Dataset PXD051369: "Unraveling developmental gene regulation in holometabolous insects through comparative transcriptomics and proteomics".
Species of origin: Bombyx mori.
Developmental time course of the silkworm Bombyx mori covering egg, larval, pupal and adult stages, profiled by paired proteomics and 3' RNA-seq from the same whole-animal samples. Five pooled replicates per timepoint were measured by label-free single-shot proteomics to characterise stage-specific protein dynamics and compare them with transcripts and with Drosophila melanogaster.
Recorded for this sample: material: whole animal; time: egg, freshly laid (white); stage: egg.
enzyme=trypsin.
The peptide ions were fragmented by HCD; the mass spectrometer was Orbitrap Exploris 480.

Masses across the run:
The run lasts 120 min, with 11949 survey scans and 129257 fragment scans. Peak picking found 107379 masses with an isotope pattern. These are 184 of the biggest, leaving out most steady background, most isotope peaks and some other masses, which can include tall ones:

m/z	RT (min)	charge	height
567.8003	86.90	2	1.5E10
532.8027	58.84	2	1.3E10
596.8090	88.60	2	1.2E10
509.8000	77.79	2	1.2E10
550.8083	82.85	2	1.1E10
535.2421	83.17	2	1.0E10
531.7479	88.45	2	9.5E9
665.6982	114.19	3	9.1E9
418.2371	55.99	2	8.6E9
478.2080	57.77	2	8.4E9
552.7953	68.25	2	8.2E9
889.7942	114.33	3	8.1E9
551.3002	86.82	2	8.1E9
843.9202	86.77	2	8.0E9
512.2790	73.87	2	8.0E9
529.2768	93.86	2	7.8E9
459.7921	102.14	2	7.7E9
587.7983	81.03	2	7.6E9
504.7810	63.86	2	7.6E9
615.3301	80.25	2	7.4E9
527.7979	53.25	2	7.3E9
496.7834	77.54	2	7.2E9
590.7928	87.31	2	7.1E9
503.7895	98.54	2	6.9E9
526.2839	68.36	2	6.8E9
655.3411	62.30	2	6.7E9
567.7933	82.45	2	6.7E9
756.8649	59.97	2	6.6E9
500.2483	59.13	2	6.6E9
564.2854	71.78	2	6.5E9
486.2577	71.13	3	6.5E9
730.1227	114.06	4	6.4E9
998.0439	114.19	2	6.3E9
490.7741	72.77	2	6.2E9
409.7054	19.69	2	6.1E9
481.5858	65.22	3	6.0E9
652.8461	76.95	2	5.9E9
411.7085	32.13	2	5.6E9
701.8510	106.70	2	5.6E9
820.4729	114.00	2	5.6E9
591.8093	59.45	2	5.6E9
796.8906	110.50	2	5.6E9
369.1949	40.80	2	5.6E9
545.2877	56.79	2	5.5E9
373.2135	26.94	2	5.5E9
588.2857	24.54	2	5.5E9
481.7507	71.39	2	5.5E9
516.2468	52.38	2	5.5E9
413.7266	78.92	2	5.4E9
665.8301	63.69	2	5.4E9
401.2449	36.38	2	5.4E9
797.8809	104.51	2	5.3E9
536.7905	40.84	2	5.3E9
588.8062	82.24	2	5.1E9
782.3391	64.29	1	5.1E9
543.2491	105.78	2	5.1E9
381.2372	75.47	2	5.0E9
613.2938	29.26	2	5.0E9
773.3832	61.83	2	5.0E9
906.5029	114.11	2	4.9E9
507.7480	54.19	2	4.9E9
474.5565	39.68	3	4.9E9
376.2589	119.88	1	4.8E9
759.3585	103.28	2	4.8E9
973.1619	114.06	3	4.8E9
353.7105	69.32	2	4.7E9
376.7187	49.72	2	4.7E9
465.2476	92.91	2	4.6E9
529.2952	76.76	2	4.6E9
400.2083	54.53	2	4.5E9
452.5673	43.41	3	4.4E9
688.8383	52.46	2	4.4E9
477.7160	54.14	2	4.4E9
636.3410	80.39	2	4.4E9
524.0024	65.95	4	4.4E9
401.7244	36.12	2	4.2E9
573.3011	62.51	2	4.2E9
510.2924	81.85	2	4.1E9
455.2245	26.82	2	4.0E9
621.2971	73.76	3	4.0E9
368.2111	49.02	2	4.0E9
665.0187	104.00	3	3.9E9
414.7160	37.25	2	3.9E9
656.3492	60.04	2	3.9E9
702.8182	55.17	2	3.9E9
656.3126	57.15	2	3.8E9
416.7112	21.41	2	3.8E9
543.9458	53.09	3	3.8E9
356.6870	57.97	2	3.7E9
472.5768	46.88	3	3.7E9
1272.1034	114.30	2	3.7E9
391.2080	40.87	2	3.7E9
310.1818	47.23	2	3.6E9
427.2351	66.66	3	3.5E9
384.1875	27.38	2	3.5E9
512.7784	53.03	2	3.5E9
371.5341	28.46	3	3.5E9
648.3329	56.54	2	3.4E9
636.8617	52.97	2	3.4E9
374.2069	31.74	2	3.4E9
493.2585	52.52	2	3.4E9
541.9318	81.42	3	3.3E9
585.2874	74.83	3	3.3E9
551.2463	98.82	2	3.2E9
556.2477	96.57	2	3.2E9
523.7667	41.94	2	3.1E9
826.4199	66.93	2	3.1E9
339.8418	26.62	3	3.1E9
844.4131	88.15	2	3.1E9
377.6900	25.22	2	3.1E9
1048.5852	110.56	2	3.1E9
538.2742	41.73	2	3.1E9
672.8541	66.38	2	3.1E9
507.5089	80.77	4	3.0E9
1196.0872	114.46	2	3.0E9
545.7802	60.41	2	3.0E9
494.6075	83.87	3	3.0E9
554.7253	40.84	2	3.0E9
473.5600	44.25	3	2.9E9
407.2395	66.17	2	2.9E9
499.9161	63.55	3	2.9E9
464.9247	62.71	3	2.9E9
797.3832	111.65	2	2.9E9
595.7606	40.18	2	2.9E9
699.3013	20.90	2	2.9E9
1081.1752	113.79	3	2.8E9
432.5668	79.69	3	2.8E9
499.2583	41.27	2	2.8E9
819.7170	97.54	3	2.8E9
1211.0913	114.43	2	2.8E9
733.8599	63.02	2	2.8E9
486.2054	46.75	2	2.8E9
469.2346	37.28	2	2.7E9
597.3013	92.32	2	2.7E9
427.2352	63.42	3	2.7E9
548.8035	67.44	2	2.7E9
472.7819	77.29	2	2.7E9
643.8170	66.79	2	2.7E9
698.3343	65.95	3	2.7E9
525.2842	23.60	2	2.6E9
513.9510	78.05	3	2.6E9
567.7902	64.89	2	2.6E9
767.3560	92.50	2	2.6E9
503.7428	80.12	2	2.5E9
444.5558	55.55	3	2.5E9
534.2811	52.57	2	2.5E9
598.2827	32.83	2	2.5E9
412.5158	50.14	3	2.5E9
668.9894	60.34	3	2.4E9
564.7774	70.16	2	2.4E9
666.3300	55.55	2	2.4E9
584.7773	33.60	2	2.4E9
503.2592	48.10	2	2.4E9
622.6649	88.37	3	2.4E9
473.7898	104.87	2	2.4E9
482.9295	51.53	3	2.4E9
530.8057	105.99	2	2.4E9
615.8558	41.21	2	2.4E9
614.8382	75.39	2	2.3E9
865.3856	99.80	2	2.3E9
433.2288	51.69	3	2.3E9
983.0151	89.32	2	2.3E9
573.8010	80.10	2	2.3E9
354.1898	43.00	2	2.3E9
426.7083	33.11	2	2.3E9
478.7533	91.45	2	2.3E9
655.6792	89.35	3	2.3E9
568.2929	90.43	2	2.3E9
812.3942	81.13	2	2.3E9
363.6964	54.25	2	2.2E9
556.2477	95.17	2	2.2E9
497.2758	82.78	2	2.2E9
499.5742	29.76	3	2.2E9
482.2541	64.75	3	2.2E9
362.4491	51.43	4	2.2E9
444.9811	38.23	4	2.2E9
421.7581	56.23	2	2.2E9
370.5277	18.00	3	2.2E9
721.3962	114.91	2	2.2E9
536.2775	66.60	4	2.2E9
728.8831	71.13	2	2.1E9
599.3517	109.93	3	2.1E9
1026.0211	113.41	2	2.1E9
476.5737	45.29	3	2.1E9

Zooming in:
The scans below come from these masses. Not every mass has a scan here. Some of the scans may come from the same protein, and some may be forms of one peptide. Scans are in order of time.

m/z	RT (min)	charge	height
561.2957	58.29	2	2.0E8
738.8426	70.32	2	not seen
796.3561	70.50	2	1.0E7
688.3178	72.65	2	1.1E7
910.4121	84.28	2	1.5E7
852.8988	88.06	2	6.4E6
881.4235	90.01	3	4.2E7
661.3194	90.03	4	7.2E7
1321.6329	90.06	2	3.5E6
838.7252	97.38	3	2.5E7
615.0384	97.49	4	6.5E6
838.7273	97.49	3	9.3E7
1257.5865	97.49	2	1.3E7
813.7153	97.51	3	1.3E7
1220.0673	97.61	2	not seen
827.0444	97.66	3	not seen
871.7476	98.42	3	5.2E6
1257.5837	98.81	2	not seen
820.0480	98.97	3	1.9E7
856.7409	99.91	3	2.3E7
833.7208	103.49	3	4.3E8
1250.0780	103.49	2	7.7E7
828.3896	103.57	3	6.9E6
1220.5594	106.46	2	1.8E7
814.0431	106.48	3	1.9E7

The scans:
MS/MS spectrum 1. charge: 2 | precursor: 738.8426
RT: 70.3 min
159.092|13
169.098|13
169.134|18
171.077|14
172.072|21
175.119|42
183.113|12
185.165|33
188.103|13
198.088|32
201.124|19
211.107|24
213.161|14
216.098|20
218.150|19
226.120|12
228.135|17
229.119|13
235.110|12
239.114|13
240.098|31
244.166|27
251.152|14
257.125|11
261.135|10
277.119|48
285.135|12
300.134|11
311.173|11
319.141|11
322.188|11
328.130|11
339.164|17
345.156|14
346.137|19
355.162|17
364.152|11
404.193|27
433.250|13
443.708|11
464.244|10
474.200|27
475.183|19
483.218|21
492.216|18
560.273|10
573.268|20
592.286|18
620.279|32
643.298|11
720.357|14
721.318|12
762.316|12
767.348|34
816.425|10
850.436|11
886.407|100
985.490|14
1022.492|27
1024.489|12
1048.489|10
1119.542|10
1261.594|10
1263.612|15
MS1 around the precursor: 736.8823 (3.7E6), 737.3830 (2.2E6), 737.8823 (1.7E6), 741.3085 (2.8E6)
Peptide call: QSFEVPEQQHFT
ID confidence: more likely than not, 75%
Assignments: 886.407 (y7), 767.348 (int PEQQHF), 620.279 (int PEQQH), 198.088 (b2-H2O), 404.193 (y3), 474.200 (b4-H2O), 483.218 (int PEQQ), 573.268 (b5-H2O), 216.098 (b2), 475.183 (b4-NH3), 346.137 (b3-NH3), 492.216 (b4), 355.162 (int PEQ), 985.490 (y8), 345.156 (b3-H2O), 188.103 (a2), 364.152 (int SFE), 443.708 (y7++), 1261.594 (y10)

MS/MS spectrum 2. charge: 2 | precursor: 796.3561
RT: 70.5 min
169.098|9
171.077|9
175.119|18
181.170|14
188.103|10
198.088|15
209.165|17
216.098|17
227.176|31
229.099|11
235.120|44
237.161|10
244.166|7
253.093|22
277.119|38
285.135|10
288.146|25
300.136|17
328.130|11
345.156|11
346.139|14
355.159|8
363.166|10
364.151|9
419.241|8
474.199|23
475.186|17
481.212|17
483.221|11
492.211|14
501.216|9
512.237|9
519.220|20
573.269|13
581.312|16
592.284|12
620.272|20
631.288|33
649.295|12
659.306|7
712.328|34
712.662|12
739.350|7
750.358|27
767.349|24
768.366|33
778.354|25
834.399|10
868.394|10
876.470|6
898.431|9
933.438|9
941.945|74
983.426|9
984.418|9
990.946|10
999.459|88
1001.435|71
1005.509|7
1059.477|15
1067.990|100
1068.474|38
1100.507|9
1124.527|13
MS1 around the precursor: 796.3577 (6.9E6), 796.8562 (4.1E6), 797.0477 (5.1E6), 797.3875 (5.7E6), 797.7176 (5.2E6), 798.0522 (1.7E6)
Peptide call: QSFEVPEQQHFTD
ID confidence: highly likely, 90%
Assignments: 1001.435 (y8), 767.349 (int PEQQHF), 474.199 (b4-H2O), 519.220 (y4), 475.186 (b4-NH3), 216.098 (b2), 198.088 (b2-H2O), 346.139 (b3-NH3), 492.211 (b4), 573.269 (b5-H2O), 345.156 (b3-H2O), 483.221 (int PEQQ), 363.166 (b3), 188.103 (a2), 364.151 (y3-H2O), 1100.507 (y9), 501.216 (y8++), 984.418 (y8-NH3), 983.426 (y8-H2O), 355.159 (int PEQ)

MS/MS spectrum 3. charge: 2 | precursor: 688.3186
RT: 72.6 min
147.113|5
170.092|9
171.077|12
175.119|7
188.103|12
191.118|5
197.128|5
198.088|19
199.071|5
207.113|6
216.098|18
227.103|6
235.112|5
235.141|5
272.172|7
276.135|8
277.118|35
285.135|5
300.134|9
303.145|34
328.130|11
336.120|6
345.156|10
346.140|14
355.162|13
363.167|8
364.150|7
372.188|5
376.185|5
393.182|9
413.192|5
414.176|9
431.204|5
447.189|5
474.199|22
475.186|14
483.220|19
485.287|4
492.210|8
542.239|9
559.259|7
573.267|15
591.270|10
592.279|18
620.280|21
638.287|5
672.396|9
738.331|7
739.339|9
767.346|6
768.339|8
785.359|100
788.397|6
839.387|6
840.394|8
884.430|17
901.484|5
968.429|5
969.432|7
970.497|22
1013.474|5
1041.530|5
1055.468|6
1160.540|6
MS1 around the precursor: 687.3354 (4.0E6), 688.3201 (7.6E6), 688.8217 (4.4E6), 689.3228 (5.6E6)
Relative to scan 2, this peptide measures about 216.08 Da lighter. The peaks in common include scan 2's b2, b3 and b4. Shifted by that mass, divided by the ion's charge: that scan's y4 to 303.145 (y2 here), y8 to 785.359 (y6 here), y8++ to 393.182 (y6++ here), y9 to 884.430 (y7 here).
Peptide call: QSFEVPEQQHF
ID confidence: almost certain, 99%
Assignments: 785.359 (y6), 277.118 (int FE), 303.145 (y2), 474.199 (b4-H2O), 620.280 (int PEQQH), 483.220 (int PEQQ), 198.088 (b2-H2O), 216.098 (b2), 884.430 (y7), 573.267 (b5-H2O), 475.186 (b4-NH3), 346.140 (b3-NH3), 355.162 (int PEQ), 188.103 (a2), 345.156 (b3-H2O), 414.176 (y3-NH3), 393.182 (y6++), 542.239 (y4-NH3), 768.339 (y6-NH3), 492.210 (b4), 363.167 (b3), 364.150 (int SFE), 559.259 (y4), 227.103 (int PE), 767.346 (y6-H2O), 1160.540 (y9), 431.204 (y3), 197.128 (int VP), 376.185 (int FEV), 199.071 (b2-NH3), 1013.474 (y8), 413.192 (y3-H2O), 285.135 (y2-H2O)

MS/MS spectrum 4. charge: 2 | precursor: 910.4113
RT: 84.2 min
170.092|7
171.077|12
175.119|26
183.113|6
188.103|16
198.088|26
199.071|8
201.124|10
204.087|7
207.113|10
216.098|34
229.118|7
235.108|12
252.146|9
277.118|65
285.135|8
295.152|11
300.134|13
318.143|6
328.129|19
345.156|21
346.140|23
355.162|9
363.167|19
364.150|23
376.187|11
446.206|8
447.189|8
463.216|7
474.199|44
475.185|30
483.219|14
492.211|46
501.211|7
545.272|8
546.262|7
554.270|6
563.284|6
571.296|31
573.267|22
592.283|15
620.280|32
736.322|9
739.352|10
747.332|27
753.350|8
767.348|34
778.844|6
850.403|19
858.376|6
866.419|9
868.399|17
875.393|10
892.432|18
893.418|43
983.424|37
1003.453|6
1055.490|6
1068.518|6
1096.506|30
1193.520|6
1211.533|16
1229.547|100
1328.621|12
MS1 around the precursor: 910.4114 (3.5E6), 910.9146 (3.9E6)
Relative to scan 2, this peptide measures about 228.11 Da heavier. The peaks in common include scan 2's b2, b3 and b4. Shifted by that mass: scan 2's y4 to 747.332 (y6 here), y8 to 1229.547 (y10 here), y9 to 1328.621 (y11 here).
Peptide call: QSFEVPEQQHFTDLD
ID confidence: almost certain, 99%
Assignments: 1229.547 (y10), 277.118 (int FE), 492.211 (b4), 474.199 (b4-H2O), 767.348 (int PEQQHF), 216.098 (b2), 620.280 (int PEQQH), 475.185 (b4-NH3), 747.332 (y6), 198.088 (b2-H2O), 364.150 (int SFE), 346.140 (b3-NH3), 573.267 (b5-H2O), 345.156 (b3-H2O), 363.167 (b3), 1211.533 (y10-H2O), 188.103 (a2), 483.219 (int PEQQ), 235.108 (int SF), 1328.621 (y11), 376.187 (int FEV), 875.393 (y7), 207.113 (int SF-CO), 355.162 (int PEQ), 285.135 (int HF), 199.071 (b2-NH3), 501.211 (int HFTD), 229.118 (y2-H2O), 1003.453 (y8), 1055.490 (b9-H2O), 778.844 (b13-NH3++), 1193.520 (b10-NH3)

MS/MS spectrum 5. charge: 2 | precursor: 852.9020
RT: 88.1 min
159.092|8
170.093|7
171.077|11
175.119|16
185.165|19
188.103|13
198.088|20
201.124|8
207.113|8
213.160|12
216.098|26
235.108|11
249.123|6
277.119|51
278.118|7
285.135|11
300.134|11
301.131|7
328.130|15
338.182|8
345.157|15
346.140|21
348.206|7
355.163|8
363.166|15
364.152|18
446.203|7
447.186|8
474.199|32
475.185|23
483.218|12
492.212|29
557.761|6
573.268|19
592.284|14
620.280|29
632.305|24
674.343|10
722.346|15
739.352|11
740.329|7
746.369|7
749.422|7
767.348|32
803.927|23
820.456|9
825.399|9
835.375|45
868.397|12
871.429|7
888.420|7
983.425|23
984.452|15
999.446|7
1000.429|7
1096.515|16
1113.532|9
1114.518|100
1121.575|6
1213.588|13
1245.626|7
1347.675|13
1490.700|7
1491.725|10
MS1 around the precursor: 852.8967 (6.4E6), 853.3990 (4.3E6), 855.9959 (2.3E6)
Compared with scan 2, the neutral mass is about 113.09 Da heavier. The peaks in common include scan 2's b2, b3 and b4. Moved by the same mass, divided by the ion's charge: that scan's y4 to 632.305 (y5 here), y8 to 1114.518 (y9 here), y8++ to 557.761 (y9++ here), y9 to 1213.588 (y10 here).
Peptide call: QSFEVPEQQHFTDL
ID confidence: highly likely, 90%
Assignments: 1114.518 (y9), 474.199 (b4-H2O), 767.348 (int PEQQHF), 620.280 (int PEQQH), 492.212 (b4), 216.098 (b2), 632.305 (y5), 475.185 (b4-NH3), 346.140 (b3-NH3), 198.088 (b2-H2O), 573.268 (b5-H2O), 364.152 (int SFE), 1096.515 (y9-H2O), 363.166 (b3), 345.157 (b3-H2O), 1213.588 (y10), 188.103 (a2), 483.218 (int PEQQ), 355.163 (int PEQ), 999.446 (y8-H2O), 1000.429 (y8-NH3), 888.420 (y7), 557.761 (y9++)

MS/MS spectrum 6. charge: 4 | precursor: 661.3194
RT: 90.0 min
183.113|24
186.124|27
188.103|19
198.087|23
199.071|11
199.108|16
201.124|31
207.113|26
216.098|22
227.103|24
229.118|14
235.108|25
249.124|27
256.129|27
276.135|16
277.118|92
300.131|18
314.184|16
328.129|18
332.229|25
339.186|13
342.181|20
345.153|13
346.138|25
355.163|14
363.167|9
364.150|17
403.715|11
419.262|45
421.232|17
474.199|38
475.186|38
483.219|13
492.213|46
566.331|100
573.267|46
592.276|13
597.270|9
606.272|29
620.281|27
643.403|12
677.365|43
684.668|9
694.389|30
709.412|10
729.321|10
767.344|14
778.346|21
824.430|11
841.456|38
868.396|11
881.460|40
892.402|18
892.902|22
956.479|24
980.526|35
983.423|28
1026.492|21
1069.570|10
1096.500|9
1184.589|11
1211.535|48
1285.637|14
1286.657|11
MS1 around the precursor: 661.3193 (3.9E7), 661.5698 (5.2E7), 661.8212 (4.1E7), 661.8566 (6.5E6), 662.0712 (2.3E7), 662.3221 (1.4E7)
Relative to scan 4, the neutral mass is about 822.44 Da heavier. Recurring here: that scan's b2, b3 and b4.
Peptide call: QSFEVPEQQHFTDLDFQFSK[Carbamidomethyl]K
ID confidence: more likely than not, 65%
Not ruled out: QSFEVPEQQHFTDLDFQFSKK[Carbamidomethyl] (less likely, 10%)
Assignments (first sequence): 566.331 (y4), 277.118 (int FE), 573.267 (b5-H2O), 492.213 (b4), 419.262 (y3), 677.365 (y5-NH3), 841.456 (y6), 474.199 (b4-H2O), 475.186 (b4-NH3), 201.124 (int EV-CO), 694.389 (y5), 249.124 (int FT), 620.281 (int PEQQH), 207.113 (int SF-CO), 235.108 (int SF), 346.138 (b3-NH3), 332.229 (y2), 227.103 (int PE), 956.479 (y7), 198.087 (b2-H2O), 216.098 (b2), 892.902 (b15-NH3++), 778.346 (b13-H2O++), 1026.492 (y16++), 188.103 (a2), 892.402 (b15-H2O++), 421.232 (y6++), 364.150 (int SFE), 199.108 (int PE-CO), 276.135 (int FQ), 767.344 (int PEQQHF), 229.118 (int EV), 1285.637 (y10), 355.163 (int PEQ), 483.219 (int PEQQ), 345.153 (b3-H2O), 339.186 (y5-NH3++), 199.071 (b2-NH3), 824.430 (y6-NH3), 1184.589 (y9), 1069.570 (y8), 597.270 (b10-NH3++), 363.167 (b3), 684.668 (y16+++)

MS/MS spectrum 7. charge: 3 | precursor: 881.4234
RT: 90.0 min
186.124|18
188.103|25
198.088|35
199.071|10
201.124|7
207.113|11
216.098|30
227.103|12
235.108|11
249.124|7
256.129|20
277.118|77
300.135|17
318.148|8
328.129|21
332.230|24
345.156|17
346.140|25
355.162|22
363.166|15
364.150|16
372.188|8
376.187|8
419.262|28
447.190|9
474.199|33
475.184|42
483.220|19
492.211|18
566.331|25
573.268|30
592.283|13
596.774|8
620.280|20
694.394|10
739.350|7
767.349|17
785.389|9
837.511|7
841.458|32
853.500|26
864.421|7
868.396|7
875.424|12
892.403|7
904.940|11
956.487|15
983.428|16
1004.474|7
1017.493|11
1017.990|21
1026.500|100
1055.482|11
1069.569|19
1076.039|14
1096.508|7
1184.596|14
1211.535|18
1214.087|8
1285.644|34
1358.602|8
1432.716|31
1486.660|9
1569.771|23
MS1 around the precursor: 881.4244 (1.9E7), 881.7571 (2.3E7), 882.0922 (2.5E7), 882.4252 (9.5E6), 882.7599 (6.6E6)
Compared with scan 4, this peptide measures about 822.44 Da heavier. Recurring here: that scan's b2, b3 and b4. Shifted by that mass: that scan's y6 to 1569.771 (y12 here).
Peptide call: QSFEVPEQQHFTDLDFQFSK[Carbamidomethyl]K
ID confidence: about even, 55%
Not ruled out: QSFEVPEQQHFTDLDFQFSKK[Carbamidomethyl] (less likely, 20%)
Assignments (first sequence): 1026.500 (y16++), 277.118 (int FE), 475.184 (b4-NH3), 198.088 (b2-H2O), 1285.644 (y10), 474.199 (b4-H2O), 841.458 (y6), 1432.716 (y11), 216.098 (b2), 573.268 (b5-H2O), 419.262 (y3), 566.331 (y4), 346.140 (b3-NH3), 188.103 (a2), 332.230 (y2), 1569.771 (y12), 355.162 (int PEQ), 1017.990 (y16-NH3++), 620.280 (int PEQQH), 1069.569 (y8), 483.220 (int PEQQ), 492.211 (b4), 345.156 (b3-H2O), 767.349 (int PEQQHF), 364.150 (int SFE), 363.166 (b3), 956.487 (y7), 1076.039 (y17++), 1184.596 (y9), 875.424 (precursor-H2O+++), 227.103 (int PE), 1017.493 (y16-H2O++), 1055.482 (b9-H2O), 207.113 (int SF-CO), 904.940 (y14-NH3++), 235.108 (int SF), 694.394 (y5), 199.071 (b2-NH3), 785.389 (y12++), 376.187 (int FEV), 1214.087 (y19++), 596.774 (b10-H2O++), 249.124 (int FT), 892.403 (b15-H2O++)

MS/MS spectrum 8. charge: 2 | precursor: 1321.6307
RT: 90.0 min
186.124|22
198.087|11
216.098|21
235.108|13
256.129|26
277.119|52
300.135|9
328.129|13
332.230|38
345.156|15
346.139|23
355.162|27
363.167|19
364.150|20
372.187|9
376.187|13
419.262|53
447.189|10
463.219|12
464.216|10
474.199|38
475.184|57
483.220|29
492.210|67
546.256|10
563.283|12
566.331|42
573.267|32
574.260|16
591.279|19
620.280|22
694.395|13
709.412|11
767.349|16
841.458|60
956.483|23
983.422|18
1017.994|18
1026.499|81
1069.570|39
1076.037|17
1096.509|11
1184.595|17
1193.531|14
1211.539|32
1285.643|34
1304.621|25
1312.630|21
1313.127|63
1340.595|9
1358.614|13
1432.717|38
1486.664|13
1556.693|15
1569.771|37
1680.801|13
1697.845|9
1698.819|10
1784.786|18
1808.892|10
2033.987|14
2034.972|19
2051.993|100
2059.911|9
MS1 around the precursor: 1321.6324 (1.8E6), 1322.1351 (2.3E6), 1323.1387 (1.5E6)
Against scan 4, the neutral mass is about 822.44 Da heavier. The peaks in common include that scan's b2, b3 and b4. Shifted by that mass: that scan's y6 to 1569.771 (y12 here), y7 to 1697.845 (y13 here), y10 to 2051.993 (y16 here).
Peptide call: QSFEVPEQQHFTDLDFQFSK[Carbamidomethyl]K
ID confidence: about even, 60%
Not ruled out: QSFEVPEQQHFTDLDFQFSKK[Carbamidomethyl] (less likely, 15%)
Assignments (first sequence): 2051.993 (y16), 1026.499 (y16++), 492.210 (b4), 1313.127 (precursor-NH3++), 841.458 (y6), 475.184 (b4-NH3), 419.262 (y3), 277.119 (int FE), 566.331 (y4), 1069.570 (y8), 332.230 (y2), 474.199 (b4-H2O), 1432.717 (y11), 1569.771 (y12), 1285.643 (y10), 573.267 (b5-H2O), 483.220 (int PEQQ), 355.162 (int PEQ), 346.139 (b3-NH3), 956.483 (y7), 620.280 (int PEQQH), 216.098 (b2), 1312.630 (precursor-H2O++), 364.150 (int SFE), 591.279 (b5), 2034.972 (y16-NH3), 363.167 (b3), 1784.786 (b15-NH3), 1184.595 (y9), 1076.037 (y17++), 767.349 (int PEQQHF), 345.156 (b3-H2O), 1193.531 (b10-NH3), 2033.987 (y16-H2O), 694.395 (y5), 376.187 (int FEV), 1680.801 (y13-NH3), 235.108 (int SF), 563.283 (a5), 463.219 (int SFEV), 198.087 (b2-H2O), 464.216 (a4), 2059.911 (b17-NH3), 1340.595 (b11-NH3), 1697.845 (y13)

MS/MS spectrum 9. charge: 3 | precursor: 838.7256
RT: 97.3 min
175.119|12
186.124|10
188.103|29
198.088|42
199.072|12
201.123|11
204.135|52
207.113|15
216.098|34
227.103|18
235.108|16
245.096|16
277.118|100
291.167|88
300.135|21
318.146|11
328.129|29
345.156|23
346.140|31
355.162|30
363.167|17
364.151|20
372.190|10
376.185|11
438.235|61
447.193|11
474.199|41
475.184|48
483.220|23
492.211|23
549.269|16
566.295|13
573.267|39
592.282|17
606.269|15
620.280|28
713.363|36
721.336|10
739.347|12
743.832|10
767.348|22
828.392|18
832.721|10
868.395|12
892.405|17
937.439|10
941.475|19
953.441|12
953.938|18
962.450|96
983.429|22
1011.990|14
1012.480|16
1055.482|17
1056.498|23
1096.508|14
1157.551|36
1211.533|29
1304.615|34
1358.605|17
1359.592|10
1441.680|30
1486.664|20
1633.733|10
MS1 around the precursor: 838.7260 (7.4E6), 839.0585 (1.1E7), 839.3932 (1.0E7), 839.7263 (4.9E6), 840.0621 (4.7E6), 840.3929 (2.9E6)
Peptide call: unassigned

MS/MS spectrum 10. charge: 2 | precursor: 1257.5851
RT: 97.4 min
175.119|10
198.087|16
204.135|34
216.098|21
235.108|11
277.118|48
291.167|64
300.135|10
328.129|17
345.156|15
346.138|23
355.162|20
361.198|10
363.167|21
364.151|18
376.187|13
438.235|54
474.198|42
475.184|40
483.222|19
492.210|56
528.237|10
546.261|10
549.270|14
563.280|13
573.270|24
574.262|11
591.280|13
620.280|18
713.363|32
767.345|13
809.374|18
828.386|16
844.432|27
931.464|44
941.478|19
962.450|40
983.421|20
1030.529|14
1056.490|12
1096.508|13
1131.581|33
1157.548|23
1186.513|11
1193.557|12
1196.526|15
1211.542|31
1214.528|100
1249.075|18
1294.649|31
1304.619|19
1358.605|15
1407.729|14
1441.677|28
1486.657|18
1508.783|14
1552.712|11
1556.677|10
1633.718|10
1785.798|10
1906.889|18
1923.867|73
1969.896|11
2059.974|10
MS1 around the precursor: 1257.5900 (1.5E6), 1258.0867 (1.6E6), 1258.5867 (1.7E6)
Peptide call: no confident match

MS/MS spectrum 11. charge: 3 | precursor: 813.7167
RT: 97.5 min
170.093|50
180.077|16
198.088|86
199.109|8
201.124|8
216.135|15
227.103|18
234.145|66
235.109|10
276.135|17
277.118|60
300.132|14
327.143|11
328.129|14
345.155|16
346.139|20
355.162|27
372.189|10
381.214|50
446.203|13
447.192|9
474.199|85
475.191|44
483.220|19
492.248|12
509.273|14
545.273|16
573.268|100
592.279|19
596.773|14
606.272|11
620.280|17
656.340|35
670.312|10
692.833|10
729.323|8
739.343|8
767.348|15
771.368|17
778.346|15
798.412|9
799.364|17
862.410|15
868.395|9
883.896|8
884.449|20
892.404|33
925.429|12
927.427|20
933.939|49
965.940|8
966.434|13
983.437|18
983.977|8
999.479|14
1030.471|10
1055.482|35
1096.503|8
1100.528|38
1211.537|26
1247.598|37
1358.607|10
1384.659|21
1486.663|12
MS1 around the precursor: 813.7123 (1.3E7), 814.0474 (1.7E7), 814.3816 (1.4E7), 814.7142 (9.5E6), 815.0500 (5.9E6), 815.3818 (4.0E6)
Peptide call: QS[Dehydrated]FEVPEQQHFTDLDFQFSK
ID confidence: highly likely, 85%
Assignments: 573.268 (b5), 198.088 (b2), 474.199 (b4), 234.145 (y2), 277.118 (int FE), 381.214 (y3), 170.093 (a2), 933.939 (y15++), 1100.528 (y9), 1247.598 (y10), 656.340 (y5), 1055.482 (b9), 892.404 (b15++), 355.162 (int PEQ), 1384.659 (y11), 927.427 (b8), 346.139 (int S[Dehydrated]FE), 884.449 (y7), 483.220 (int PEQQ), 227.103 (int PE), 620.280 (int PEQQH), 276.135 (int FQ), 799.364 (b7), 771.368 (y6), 180.077 (b2-H2O), 345.155 (b3), 545.273 (a5), 778.346 (b13++), 216.135 (y2-H2O), 767.348 (int PEQQHF), 999.479 (y8), 509.273 (y4), 328.129 (b3-NH3), 596.773 (b10++), 446.203 (a4), 966.434 (b16++ isotope), 492.248 (y4-NH3), 925.429 (y15-NH3++), 327.143 (b3-H2O), 692.833 (y11++), 235.109 (int FS), 883.896 (b15-NH3++), 199.109 (int PE-CO), 965.940 (b16++)

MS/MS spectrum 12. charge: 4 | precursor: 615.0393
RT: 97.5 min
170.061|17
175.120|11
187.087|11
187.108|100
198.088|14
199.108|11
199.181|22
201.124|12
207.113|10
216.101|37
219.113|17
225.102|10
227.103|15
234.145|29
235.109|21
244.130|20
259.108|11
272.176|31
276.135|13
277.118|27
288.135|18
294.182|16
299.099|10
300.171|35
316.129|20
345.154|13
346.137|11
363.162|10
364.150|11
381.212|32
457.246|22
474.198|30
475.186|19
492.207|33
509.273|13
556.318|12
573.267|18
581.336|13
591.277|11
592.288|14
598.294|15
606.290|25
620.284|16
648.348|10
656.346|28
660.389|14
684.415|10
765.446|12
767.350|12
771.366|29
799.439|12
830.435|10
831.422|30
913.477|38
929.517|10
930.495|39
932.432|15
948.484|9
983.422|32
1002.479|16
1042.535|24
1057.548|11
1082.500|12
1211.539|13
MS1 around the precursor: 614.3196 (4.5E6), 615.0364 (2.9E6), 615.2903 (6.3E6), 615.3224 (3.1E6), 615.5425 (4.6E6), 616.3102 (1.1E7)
Against scan 11, the neutral mass is about 18.00 Da heavier. Shared peaks include scan 11's y2, y3, y4, y5 and y6. Shifted by that mass: that scan's b3 to 363.162, b4 to 492.207, b5 to 591.277.
Peptide call: QSFEVPEQQHFTDLDFQFSK
ID confidence: highly likely, 90%
Assignments: 216.101 (b2), 492.207 (b4), 381.212 (y3), 474.198 (b4-H2O), 234.145 (y2), 771.366 (y6), 656.346 (y5), 475.186 (b4-NH3), 573.267 (b5-H2O), 198.088 (b2-H2O), 509.273 (y4), 345.154 (b3-H2O), 767.350 (int PEQQHF), 1082.500 (y9-H2O), 591.277 (b5), 346.137 (b3-NH3), 364.150 (int SFE), 363.162 (b3)

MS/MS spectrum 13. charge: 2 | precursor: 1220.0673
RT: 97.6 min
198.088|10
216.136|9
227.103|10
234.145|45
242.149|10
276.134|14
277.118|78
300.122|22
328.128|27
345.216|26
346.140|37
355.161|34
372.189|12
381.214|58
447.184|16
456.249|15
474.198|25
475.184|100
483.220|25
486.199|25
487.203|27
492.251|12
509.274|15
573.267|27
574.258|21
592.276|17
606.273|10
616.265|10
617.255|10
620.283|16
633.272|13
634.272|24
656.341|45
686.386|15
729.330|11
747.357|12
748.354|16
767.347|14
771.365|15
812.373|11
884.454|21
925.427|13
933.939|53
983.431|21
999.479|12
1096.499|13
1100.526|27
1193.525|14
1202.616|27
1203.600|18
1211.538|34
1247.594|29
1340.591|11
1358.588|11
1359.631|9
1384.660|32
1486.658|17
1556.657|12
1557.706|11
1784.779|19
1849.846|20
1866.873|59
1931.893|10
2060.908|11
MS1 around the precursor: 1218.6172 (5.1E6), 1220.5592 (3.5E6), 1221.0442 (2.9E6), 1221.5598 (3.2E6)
Peptide call: QSFE[Dehydrated]VPEQQHFTDLDFQFSK
ID confidence: about even, 40%
Not ruled out: QS[Dehydrated]FEVPEQQHFTDLDFQFSK (about even, 40%)
Assignments (first sequence): 1866.873 (y15), 381.214 (y3), 933.939 (y15++), 234.145 (y2), 656.341 (y5), 346.140 (b3-NH3), 355.161 (int PEQ), 1384.660 (y11), 1247.594 (y10), 573.267 (b5), 1100.526 (y9), 474.198 (b4), 483.220 (int PEQQ), 884.454 (y7), 1849.846 (y15-NH3), 620.283 (int PEQQH), 748.354 (y12-NH3++), 509.274 (y4), 771.365 (y6), 767.347 (int PEQQHF), 276.134 (int FQ), 925.427 (y15-NH3++), 999.479 (y8), 492.251 (y4-NH3), 812.373 (y13-NH3++), 227.103 (int PE), 198.088 (b2-H2O), 216.136 (y2-H2O)

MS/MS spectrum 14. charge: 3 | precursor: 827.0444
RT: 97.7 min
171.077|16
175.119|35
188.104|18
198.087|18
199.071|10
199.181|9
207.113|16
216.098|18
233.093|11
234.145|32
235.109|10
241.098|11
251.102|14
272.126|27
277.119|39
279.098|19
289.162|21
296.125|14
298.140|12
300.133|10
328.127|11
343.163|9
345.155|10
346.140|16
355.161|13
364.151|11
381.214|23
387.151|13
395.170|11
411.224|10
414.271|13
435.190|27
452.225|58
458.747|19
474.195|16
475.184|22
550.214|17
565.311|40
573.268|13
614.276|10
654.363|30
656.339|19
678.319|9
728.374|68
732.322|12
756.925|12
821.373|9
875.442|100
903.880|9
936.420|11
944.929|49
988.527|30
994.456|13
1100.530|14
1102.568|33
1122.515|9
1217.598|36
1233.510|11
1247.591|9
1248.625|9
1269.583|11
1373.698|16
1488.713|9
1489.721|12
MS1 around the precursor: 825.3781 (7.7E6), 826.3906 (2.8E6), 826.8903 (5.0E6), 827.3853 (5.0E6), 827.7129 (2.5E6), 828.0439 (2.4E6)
Peptide call: QSFEVPEQQHFTDLDFQFSK, carrying a sodium ion in place of a proton (+21.982 Da) at an undetermined site
ID confidence: about even, 40%
Assignments: 944.929 (y15++), 234.145 (y2), 381.214 (y3), 475.184 (b4-NH3), 656.339 (y5), 216.098 (b2), 198.087 (b2-H2O), 188.104 (a2), 474.195 (b4-H2O), 346.140 (b3-NH3), 1100.530 (y9), 994.456 (y16++), 573.268 (b5-H2O), 732.322 (b12-NH3++), 936.420 (y15-NH3++), 364.151 (int SFE), 199.071 (b2-NH3), 345.155 (b3-H2O), 821.373 (precursor-NH3+++), 1247.591 (y10), 903.880 (b15-NH3++)

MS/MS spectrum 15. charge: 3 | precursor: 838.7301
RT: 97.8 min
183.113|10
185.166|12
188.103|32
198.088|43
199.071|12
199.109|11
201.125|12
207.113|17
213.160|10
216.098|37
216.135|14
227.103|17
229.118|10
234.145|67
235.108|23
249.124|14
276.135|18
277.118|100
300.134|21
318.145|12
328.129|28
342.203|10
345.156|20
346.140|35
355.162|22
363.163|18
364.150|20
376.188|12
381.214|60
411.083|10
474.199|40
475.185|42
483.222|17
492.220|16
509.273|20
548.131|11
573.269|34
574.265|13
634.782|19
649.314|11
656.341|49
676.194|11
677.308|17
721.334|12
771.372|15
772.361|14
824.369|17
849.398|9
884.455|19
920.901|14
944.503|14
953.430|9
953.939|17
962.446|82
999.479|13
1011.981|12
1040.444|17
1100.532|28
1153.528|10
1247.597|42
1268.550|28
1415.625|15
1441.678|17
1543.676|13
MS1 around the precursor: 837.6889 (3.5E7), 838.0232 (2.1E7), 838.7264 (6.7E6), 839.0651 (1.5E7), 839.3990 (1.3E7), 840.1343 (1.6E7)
Relative to scan 12, this peptide measures about 57.04 Da heavier. The peaks in common include that scan's b2, b3, y2, y3, y4, y5 and y6.
Peptide call: QSFEVPEQQH[Carbamidomethyl]FTDLDFQFSK
ID confidence: highly likely, 90%
Assignments: 277.118 (int FE), 962.446 (y15++), 234.145 (y2), 381.214 (y3), 656.341 (y5), 198.088 (b2-H2O), 475.185 (b4-NH3), 1247.597 (y10), 474.199 (b4-H2O), 216.098 (b2), 346.140 (b3-NH3), 573.269 (b5-H2O), 188.103 (a2), 1100.532 (y9), 235.108 (int SF), 355.162 (int PEQ), 509.273 (y4), 364.150 (int SFE), 345.156 (b3-H2O), 884.455 (y7), 276.135 (int FQ), 363.163 (b3), 227.103 (int PE), 483.222 (int PEQQ), 207.113 (int SF-CO), 953.939 (y15-NH3++), 824.369 (int PEQQH[Carbamidomethyl]F), 1441.678 (y11), 771.372 (y6), 920.901 (b15-H2O++), 249.124 (int FT), 216.135 (y2-H2O), 999.479 (y8), 199.071 (b2-NH3), 201.125 (int EV-CO), 376.188 (int FEV), 1011.981 (y16++), 721.334 (y11++), 199.109 (int PE-CO), 229.118 (int EV), 849.398 (y13++)

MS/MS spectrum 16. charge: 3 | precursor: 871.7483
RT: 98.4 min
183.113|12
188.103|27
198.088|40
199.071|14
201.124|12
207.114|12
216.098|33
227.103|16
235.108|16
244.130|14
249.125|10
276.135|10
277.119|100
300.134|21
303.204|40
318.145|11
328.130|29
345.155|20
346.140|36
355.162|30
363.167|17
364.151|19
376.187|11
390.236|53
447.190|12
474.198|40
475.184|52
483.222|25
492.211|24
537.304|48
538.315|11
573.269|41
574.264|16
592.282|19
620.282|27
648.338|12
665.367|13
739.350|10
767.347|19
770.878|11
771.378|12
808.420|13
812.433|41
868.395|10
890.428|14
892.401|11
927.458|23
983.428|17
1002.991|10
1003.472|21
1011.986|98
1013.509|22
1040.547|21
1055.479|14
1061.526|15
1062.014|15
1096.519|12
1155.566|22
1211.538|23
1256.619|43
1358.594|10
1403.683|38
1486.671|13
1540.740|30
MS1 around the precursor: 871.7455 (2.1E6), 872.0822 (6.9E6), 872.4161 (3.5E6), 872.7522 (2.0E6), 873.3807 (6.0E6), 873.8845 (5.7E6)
Against scan 15, this peptide measures about 99.05 Da heavier. The peaks in common include scan 15's b2 and b3. Shifted by that mass, divided by the ion's charge: scan 15's y11 to 1540.740 (y12 here), y11++ to 770.878 (y12++ here), y15++ to 1011.986 (y16++ here), y16++ to 1061.526 (y17++ here).
Peptide call: QSFEVPEQQHFTDLDFQFSK[Formyl]K
ID confidence: highly likely, 90%
Assignments: 277.119 (int FE), 1011.986 (y16++), 390.236 (y3), 475.184 (b4-NH3), 537.304 (y4), 1256.619 (y10), 573.269 (b5-H2O), 812.433 (y6), 474.198 (b4-H2O), 303.204 (y2), 198.088 (b2-H2O), 1403.683 (y11), 346.140 (b3-NH3), 216.098 (b2), 355.162 (int PEQ), 1540.740 (y12), 620.282 (int PEQQH), 188.103 (a2), 483.222 (int PEQQ), 492.211 (b4), 927.458 (y7), 1155.566 (y9), 1003.472 (y16-NH3++), 1040.547 (y8), 345.155 (b3-H2O), 364.151 (int SFE), 767.347 (int PEQQHF), 363.167 (b3), 235.108 (int SF), 227.103 (int PE), 1061.526 (y17++), 890.428 (y14-NH3++), 1055.479 (b9-H2O), 244.130 (int SK[Formyl]), 199.071 (b2-NH3), 665.367 (y5), 771.378 (y12++ isotope), 207.114 (int SF-CO), 648.338 (y5-NH3), 376.187 (int FEV), 770.878 (y12++), 892.401 (b15-H2O++), 249.125 (int FT), 276.135 (int FQ)

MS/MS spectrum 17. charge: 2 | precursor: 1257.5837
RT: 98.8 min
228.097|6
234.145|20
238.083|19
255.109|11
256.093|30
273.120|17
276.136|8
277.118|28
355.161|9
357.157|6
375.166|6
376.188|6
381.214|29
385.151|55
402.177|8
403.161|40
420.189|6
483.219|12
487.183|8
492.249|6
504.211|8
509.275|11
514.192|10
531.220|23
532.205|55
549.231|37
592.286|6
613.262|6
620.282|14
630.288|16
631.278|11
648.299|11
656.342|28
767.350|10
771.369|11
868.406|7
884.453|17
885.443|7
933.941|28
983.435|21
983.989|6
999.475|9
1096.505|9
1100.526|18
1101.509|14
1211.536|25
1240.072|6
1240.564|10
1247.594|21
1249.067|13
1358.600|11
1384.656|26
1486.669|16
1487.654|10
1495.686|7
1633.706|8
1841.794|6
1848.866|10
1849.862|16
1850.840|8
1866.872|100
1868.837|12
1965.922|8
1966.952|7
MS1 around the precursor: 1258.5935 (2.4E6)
Peptide call: [Carbamidomethyl]-QSFEVPEQQHFTDLDFQFSK
ID confidence: about even, 50%
Assignments: 1866.872 (y15), 532.205 (b4-NH3), 403.161 (b3-NH3), 549.231 (b4), 256.093 (b2-NH3), 381.214 (y3), 656.342 (y5), 933.941 (y15++), 277.118 (int FE), 1384.656 (y11), 531.220 (b4-H2O), 1247.594 (y10), 234.145 (y2), 1100.526 (y9), 884.453 (y7), 273.120 (b2), 1849.862 (y15-H2O isotope), 630.288 (b5-H2O), 620.282 (int PEQQH), 1249.067 (precursor-NH3++), 483.219 (int PEQQ), 255.109 (b2-H2O), 631.278 (b5-NH3), 771.369 (y6), 509.275 (y4), 648.299 (b5), 767.350 (int PEQQHF), 1848.866 (y15-H2O), 355.161 (int PEQ), 999.475 (y8), 1965.922 (y16), 402.177 (b3-H2O), 276.136 (int FQ), 1495.686 (y12-NH3), 376.188 (int FEV), 1841.794 (b15-NH3), 492.249 (y4-NH3), 420.189 (b3)

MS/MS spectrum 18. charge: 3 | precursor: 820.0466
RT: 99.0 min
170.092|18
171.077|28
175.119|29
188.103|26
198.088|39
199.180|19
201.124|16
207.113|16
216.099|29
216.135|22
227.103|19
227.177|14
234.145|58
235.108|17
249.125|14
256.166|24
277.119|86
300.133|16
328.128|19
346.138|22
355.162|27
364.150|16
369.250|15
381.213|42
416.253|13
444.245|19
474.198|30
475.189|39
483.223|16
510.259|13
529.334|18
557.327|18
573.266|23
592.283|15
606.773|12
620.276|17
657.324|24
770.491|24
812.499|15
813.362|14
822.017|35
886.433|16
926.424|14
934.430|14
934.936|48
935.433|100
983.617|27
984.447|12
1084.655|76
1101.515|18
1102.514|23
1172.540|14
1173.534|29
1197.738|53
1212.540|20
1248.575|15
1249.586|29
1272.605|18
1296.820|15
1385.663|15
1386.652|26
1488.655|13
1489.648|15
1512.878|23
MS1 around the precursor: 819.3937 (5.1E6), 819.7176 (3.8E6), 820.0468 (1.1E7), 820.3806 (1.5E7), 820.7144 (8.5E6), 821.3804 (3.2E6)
Relative to scan 12, this peptide measures about 0.99 Da heavier. The peaks in common include scan 12's b2, y2 and y3. Moved by the same mass: that scan's y4 to 510.259, y5 to 657.324.
Peptide call: QSFEVPEQQHFTDLDFQ[Deamidated]FSK
ID confidence: highly likely, 90%
Assignments: 234.145 (y2), 381.213 (y3), 198.088 (b2-H2O), 475.189 (b4-NH3), 474.198 (b4-H2O), 216.099 (b2), 355.162 (int PEQ), 188.103 (a2), 657.324 (y5), 573.266 (b5-H2O), 1102.514 (y9 isotope), 346.138 (b3-NH3), 216.135 (y2-H2O), 1101.515 (y9), 620.276 (int PEQQH), 483.223 (int PEQQ), 364.150 (int SFE), 1248.575 (y10), 934.430 (y15++), 510.259 (y4)

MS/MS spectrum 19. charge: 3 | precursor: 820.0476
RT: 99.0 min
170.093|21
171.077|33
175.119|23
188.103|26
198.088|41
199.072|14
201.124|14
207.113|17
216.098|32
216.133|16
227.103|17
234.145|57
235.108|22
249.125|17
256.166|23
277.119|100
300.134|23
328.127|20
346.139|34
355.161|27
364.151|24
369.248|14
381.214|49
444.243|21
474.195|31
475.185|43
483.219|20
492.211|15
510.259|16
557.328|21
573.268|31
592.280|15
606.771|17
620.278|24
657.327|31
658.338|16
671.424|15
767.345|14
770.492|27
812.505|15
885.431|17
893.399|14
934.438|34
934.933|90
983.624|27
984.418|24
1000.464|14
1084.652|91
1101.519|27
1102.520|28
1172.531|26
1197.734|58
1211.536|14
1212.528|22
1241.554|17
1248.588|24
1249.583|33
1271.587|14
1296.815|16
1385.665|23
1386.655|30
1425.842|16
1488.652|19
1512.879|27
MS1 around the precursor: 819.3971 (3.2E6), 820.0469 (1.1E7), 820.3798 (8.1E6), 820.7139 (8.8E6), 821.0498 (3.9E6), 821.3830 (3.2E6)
The same precursor as scan 18 and at about the same time. Shared peaks include scan 18's b2, y2, y3, y4, y5, y9, y10 and y15++.
Peptide call: QSFEVPEQQHFTDLDFQ[Deamidated]FSK
ID confidence: almost certain, 99%
Assignments: 234.145 (y2), 381.214 (y3), 475.185 (b4-NH3), 198.088 (b2-H2O), 346.139 (b3-NH3), 934.438 (y15++), 1249.583 (y10 isotope), 216.098 (b2), 573.268 (b5-H2O), 474.195 (b4-H2O), 657.327 (y5), 1102.520 (y9 isotope), 1101.519 (y9), 355.161 (int PEQ), 188.103 (a2), 364.151 (int SFE), 620.278 (int PEQQH), 1248.588 (y10), 1385.665 (y11), 483.219 (int PEQQ), 885.431 (y7), 510.259 (y4), 216.133 (y2-H2O), 492.211 (b4), 767.345 (int PEQQHF), 1000.464 (y8), 199.072 (b2-NH3)

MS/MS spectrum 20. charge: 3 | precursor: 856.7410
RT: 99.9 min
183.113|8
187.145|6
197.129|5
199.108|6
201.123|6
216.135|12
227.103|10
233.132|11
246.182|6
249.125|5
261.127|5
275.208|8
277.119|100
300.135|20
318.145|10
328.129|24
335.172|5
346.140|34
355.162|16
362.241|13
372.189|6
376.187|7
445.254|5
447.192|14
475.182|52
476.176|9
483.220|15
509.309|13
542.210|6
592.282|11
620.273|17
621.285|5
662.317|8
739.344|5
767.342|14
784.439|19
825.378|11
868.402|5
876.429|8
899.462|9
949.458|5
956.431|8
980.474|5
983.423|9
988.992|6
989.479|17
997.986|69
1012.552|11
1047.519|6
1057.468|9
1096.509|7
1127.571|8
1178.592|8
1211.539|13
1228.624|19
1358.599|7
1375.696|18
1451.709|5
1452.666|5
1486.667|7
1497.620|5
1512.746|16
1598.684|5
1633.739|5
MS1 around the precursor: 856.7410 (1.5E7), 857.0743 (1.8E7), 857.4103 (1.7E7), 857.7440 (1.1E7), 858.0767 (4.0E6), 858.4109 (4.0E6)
Peptide call: [Gln->pyro-Glu]-QSFEVPEQQHFTDLDFQFSKK
ID confidence: almost certain, 99%
Assignments: 277.119 (int FE), 997.986 (y16++), 475.182 (b4), 346.140 (b3), 328.129 (b3-H2O), 1228.624 (y10), 784.439 (y6), 1375.696 (y11), 989.479 (y16-NH3++), 1512.746 (y12), 355.162 (int PEQ), 483.220 (int PEQQ), 509.309 (y4), 362.241 (y3), 216.135 (int SK), 1012.552 (y8), 318.145 (a3), 227.103 (int PE), 899.462 (y7), 876.429 (y14-NH3++), 275.208 (y2), 1127.571 (y9), 376.187 (int FEV), 1047.519 (y17++), 199.108 (int PE-CO), 249.125 (int FT), 949.458 (y15++), 197.129 (int VP)

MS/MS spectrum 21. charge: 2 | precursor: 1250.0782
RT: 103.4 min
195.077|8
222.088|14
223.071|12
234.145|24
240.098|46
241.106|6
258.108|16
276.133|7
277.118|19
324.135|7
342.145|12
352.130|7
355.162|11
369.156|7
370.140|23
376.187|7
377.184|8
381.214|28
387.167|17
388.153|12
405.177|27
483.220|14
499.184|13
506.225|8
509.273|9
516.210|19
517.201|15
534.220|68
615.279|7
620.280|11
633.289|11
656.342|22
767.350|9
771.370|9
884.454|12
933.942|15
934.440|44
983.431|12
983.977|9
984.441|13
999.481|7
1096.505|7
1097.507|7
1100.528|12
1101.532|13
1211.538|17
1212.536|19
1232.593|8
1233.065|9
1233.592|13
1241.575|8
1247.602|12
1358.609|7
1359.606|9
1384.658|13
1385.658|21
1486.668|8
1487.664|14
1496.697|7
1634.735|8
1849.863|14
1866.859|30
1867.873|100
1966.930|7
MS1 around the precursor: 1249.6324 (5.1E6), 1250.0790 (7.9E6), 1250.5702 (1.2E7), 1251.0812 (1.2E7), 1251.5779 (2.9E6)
Against scan 15, the neutral mass is about 15.03 Da lighter. The peaks in common include that scan's y3, y4, y5, y6, y7, y8, y9 and y10.
Peptide call: [Acetyl]-QSFEVPEQQHFTDLDFQFSK
ID confidence: highly likely, 90%
Assignments: 534.220 (b4), 240.098 (b2-H2O), 1866.859 (y15), 381.214 (y3), 405.177 (b3), 234.145 (y2), 656.342 (y5), 1385.658 (y11 isotope), 277.118 (int FE), 516.210 (b4-H2O), 387.167 (b3-H2O), 258.108 (b2), 933.942 (y15++), 483.220 (int PEQQ), 1384.658 (y11), 1101.532 (y9 isotope), 1100.528 (y9), 1247.602 (y10), 884.454 (y7), 388.153 (b3-NH3), 355.162 (int PEQ), 620.280 (int PEQQH), 633.289 (b5), 509.273 (y4), 767.350 (int PEQQHF), 771.370 (y6), 1241.575 (precursor-NH3++), 506.225 (a4), 377.184 (a3), 376.187 (int FEV), 615.279 (b5-H2O), 276.133 (int FQ), 999.481 (y8)

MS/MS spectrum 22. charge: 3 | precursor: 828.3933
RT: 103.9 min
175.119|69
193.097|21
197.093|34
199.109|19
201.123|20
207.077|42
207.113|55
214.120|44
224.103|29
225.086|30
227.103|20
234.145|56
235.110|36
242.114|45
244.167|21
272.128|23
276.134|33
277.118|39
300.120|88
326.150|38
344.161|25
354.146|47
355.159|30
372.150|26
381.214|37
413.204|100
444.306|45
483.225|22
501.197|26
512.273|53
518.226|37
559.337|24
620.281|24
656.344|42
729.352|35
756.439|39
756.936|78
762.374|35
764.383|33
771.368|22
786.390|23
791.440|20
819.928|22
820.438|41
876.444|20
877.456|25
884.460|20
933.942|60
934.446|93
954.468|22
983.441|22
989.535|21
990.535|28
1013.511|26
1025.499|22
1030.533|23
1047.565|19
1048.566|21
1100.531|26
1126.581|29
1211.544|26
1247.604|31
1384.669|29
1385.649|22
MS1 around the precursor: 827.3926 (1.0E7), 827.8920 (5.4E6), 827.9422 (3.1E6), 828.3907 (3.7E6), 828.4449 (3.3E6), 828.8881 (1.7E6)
Compared with scan 12, the neutral mass is about 26.03 Da heavier. The peaks in common include that scan's y2, y3, y5 and y6. Shifted by that mass: that scan's b4 to 518.226.
Peptide call: [Delta:H(2)C(2)]-QSFEVPEQQHFTDLDFQFSK
ID confidence: highly likely, 85%
Assignments: 934.446 (y15++ isotope), 933.942 (y15++), 234.145 (y2), 242.114 (b2), 214.120 (a2), 656.344 (y5), 518.226 (b4), 381.214 (y3), 1247.604 (y10), 225.086 (b2-NH3), 1384.669 (y11), 224.103 (b2-H2O), 1100.531 (y9), 372.150 (b3-NH3), 501.197 (b4-NH3), 620.281 (int PEQQH), 483.225 (int PEQQ), 771.368 (y6), 884.460 (y7)

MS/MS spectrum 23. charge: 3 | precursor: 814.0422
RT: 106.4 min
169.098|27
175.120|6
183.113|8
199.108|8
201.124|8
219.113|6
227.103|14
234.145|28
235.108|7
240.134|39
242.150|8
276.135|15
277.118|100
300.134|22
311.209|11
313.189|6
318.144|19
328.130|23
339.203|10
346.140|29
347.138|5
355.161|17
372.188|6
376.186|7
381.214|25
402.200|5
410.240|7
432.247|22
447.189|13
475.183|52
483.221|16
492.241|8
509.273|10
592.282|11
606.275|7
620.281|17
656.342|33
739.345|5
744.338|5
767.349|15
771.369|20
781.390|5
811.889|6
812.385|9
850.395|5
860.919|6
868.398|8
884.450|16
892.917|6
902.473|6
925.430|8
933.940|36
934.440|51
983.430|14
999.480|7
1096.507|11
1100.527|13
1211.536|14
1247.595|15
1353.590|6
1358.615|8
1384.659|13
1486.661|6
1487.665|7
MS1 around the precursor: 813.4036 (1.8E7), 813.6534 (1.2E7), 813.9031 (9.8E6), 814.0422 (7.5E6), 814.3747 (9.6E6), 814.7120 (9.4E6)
Compared with scan 12, this peptide measures about 17.02 Da lighter. The peaks in common include that scan's y2, y3, y4, y5 and y6. Shifted by that mass: that scan's b3 to 346.140, b4 to 475.183.
Peptide call: [Gln->pyro-Glu]-QSFEVPEQQHFTDLDFQFSK
ID confidence: almost certain, 99%
Assignments: 475.183 (b4), 934.440 (y15++ isotope), 933.940 (y15++), 656.342 (y5), 346.140 (b3), 234.145 (y2), 381.214 (y3), 328.130 (b3-H2O), 771.369 (y6), 318.144 (a3), 355.161 (int PEQ), 620.281 (int PEQQH), 483.221 (int PEQQ), 884.450 (y7), 767.349 (int PEQQHF), 1247.595 (y10), 1384.659 (y11), 447.189 (a4), 1100.527 (y9), 509.273 (y4), 812.385 (y13-NH3++), 925.430 (y15-NH3++), 492.241 (y4-NH3), 999.480 (y8), 376.186 (int FEV), 811.889 (y13-H2O++)

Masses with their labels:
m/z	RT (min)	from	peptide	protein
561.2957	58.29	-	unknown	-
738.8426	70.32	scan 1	QSFEVPEQQHFT (uncertain)	Egg-specific protein (Q17219), if the peptide is right
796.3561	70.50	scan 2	QSFEVPEQQHFTD	Egg-specific protein (Q17219)
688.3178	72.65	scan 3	QSFEVPEQQHF	Egg-specific protein (Q17219)
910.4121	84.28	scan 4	QSFEVPEQQHFTDLD	Egg-specific protein (Q17219)
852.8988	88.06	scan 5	QSFEVPEQQHFTDL	Egg-specific protein (Q17219)
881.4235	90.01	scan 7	QSFEVPEQQHFTDLDFQFSK[Carbamidomethyl]K (uncertain)	Egg-specific protein (Q17219), if the peptide is right
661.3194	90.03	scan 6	QSFEVPEQQHFTDLDFQFSK[Carbamidomethyl]K (uncertain)	Egg-specific protein (Q17219), if the peptide is right
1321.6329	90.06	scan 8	QSFEVPEQQHFTDLDFQFSK[Carbamidomethyl]K (uncertain)	Egg-specific protein (Q17219), if the peptide is right
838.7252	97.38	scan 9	unknown	-
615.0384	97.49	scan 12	QSFEVPEQQHFTDLDFQFSK	Egg-specific protein (Q17219)
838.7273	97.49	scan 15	QSFEVPEQQH[Carbamidomethyl]FTDLDFQFSK	Egg-specific protein (Q17219)
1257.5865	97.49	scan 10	unknown	-
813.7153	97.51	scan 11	QS[Dehydrated]FEVPEQQHFTDLDFQFSK	Egg-specific protein (Q17219)
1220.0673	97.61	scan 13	QSFE[Dehydrated]VPEQQHFTDLDFQFSK (only a guess)	Egg-specific protein (Q17219), if the peptide is right
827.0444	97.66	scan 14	QSFEVPEQQHFTDLDFQFSK, carrying a sodium ion in place of a proton (+21.982 Da) at an undetermined site (only a guess)	Egg-specific protein (Q17219), if the peptide is right
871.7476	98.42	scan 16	QSFEVPEQQHFTDLDFQFSK[Formyl]K	Egg-specific protein (Q17219)
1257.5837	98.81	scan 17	[Carbamidomethyl]-QSFEVPEQQHFTDLDFQFSK (only a guess)	Egg-specific protein (Q17219), if the peptide is right
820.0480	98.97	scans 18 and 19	QSFEVPEQQHFTDLDFQ[Deamidated]FSK	Egg-specific protein (Q17219)
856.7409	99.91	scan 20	[Gln->pyro-Glu]-QSFEVPEQQHFTDLDFQFSKK	Egg-specific protein (Q17219)
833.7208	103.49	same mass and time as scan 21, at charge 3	[Acetyl]-QSFEVPEQQHFTDLDFQFSK	Egg-specific protein (Q17219)
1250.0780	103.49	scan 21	[Acetyl]-QSFEVPEQQHFTDLDFQFSK	Egg-specific protein (Q17219)
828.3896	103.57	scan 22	[Delta:H(2)C(2)]-QSFEVPEQQHFTDLDFQFSK	Egg-specific protein (Q17219)
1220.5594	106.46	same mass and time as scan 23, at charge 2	[Gln->pyro-Glu]-QSFEVPEQQHFTDLDFQFSK	Egg-specific protein (Q17219)
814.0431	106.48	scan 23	[Gln->pyro-Glu]-QSFEVPEQQHFTDLDFQFSK	Egg-specific protein (Q17219)

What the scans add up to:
- Scans 2, 3, 4, 5, 11, 12, 15, 16, 18, 19, 20, 21, 22 and 23: 6 peptides of Egg-specific protein (693022, Q17219). These scans cover residues 522-542 of its 559 residues. Scans 1, 6, 7, 8, 13, 14 and 17 may belong here too.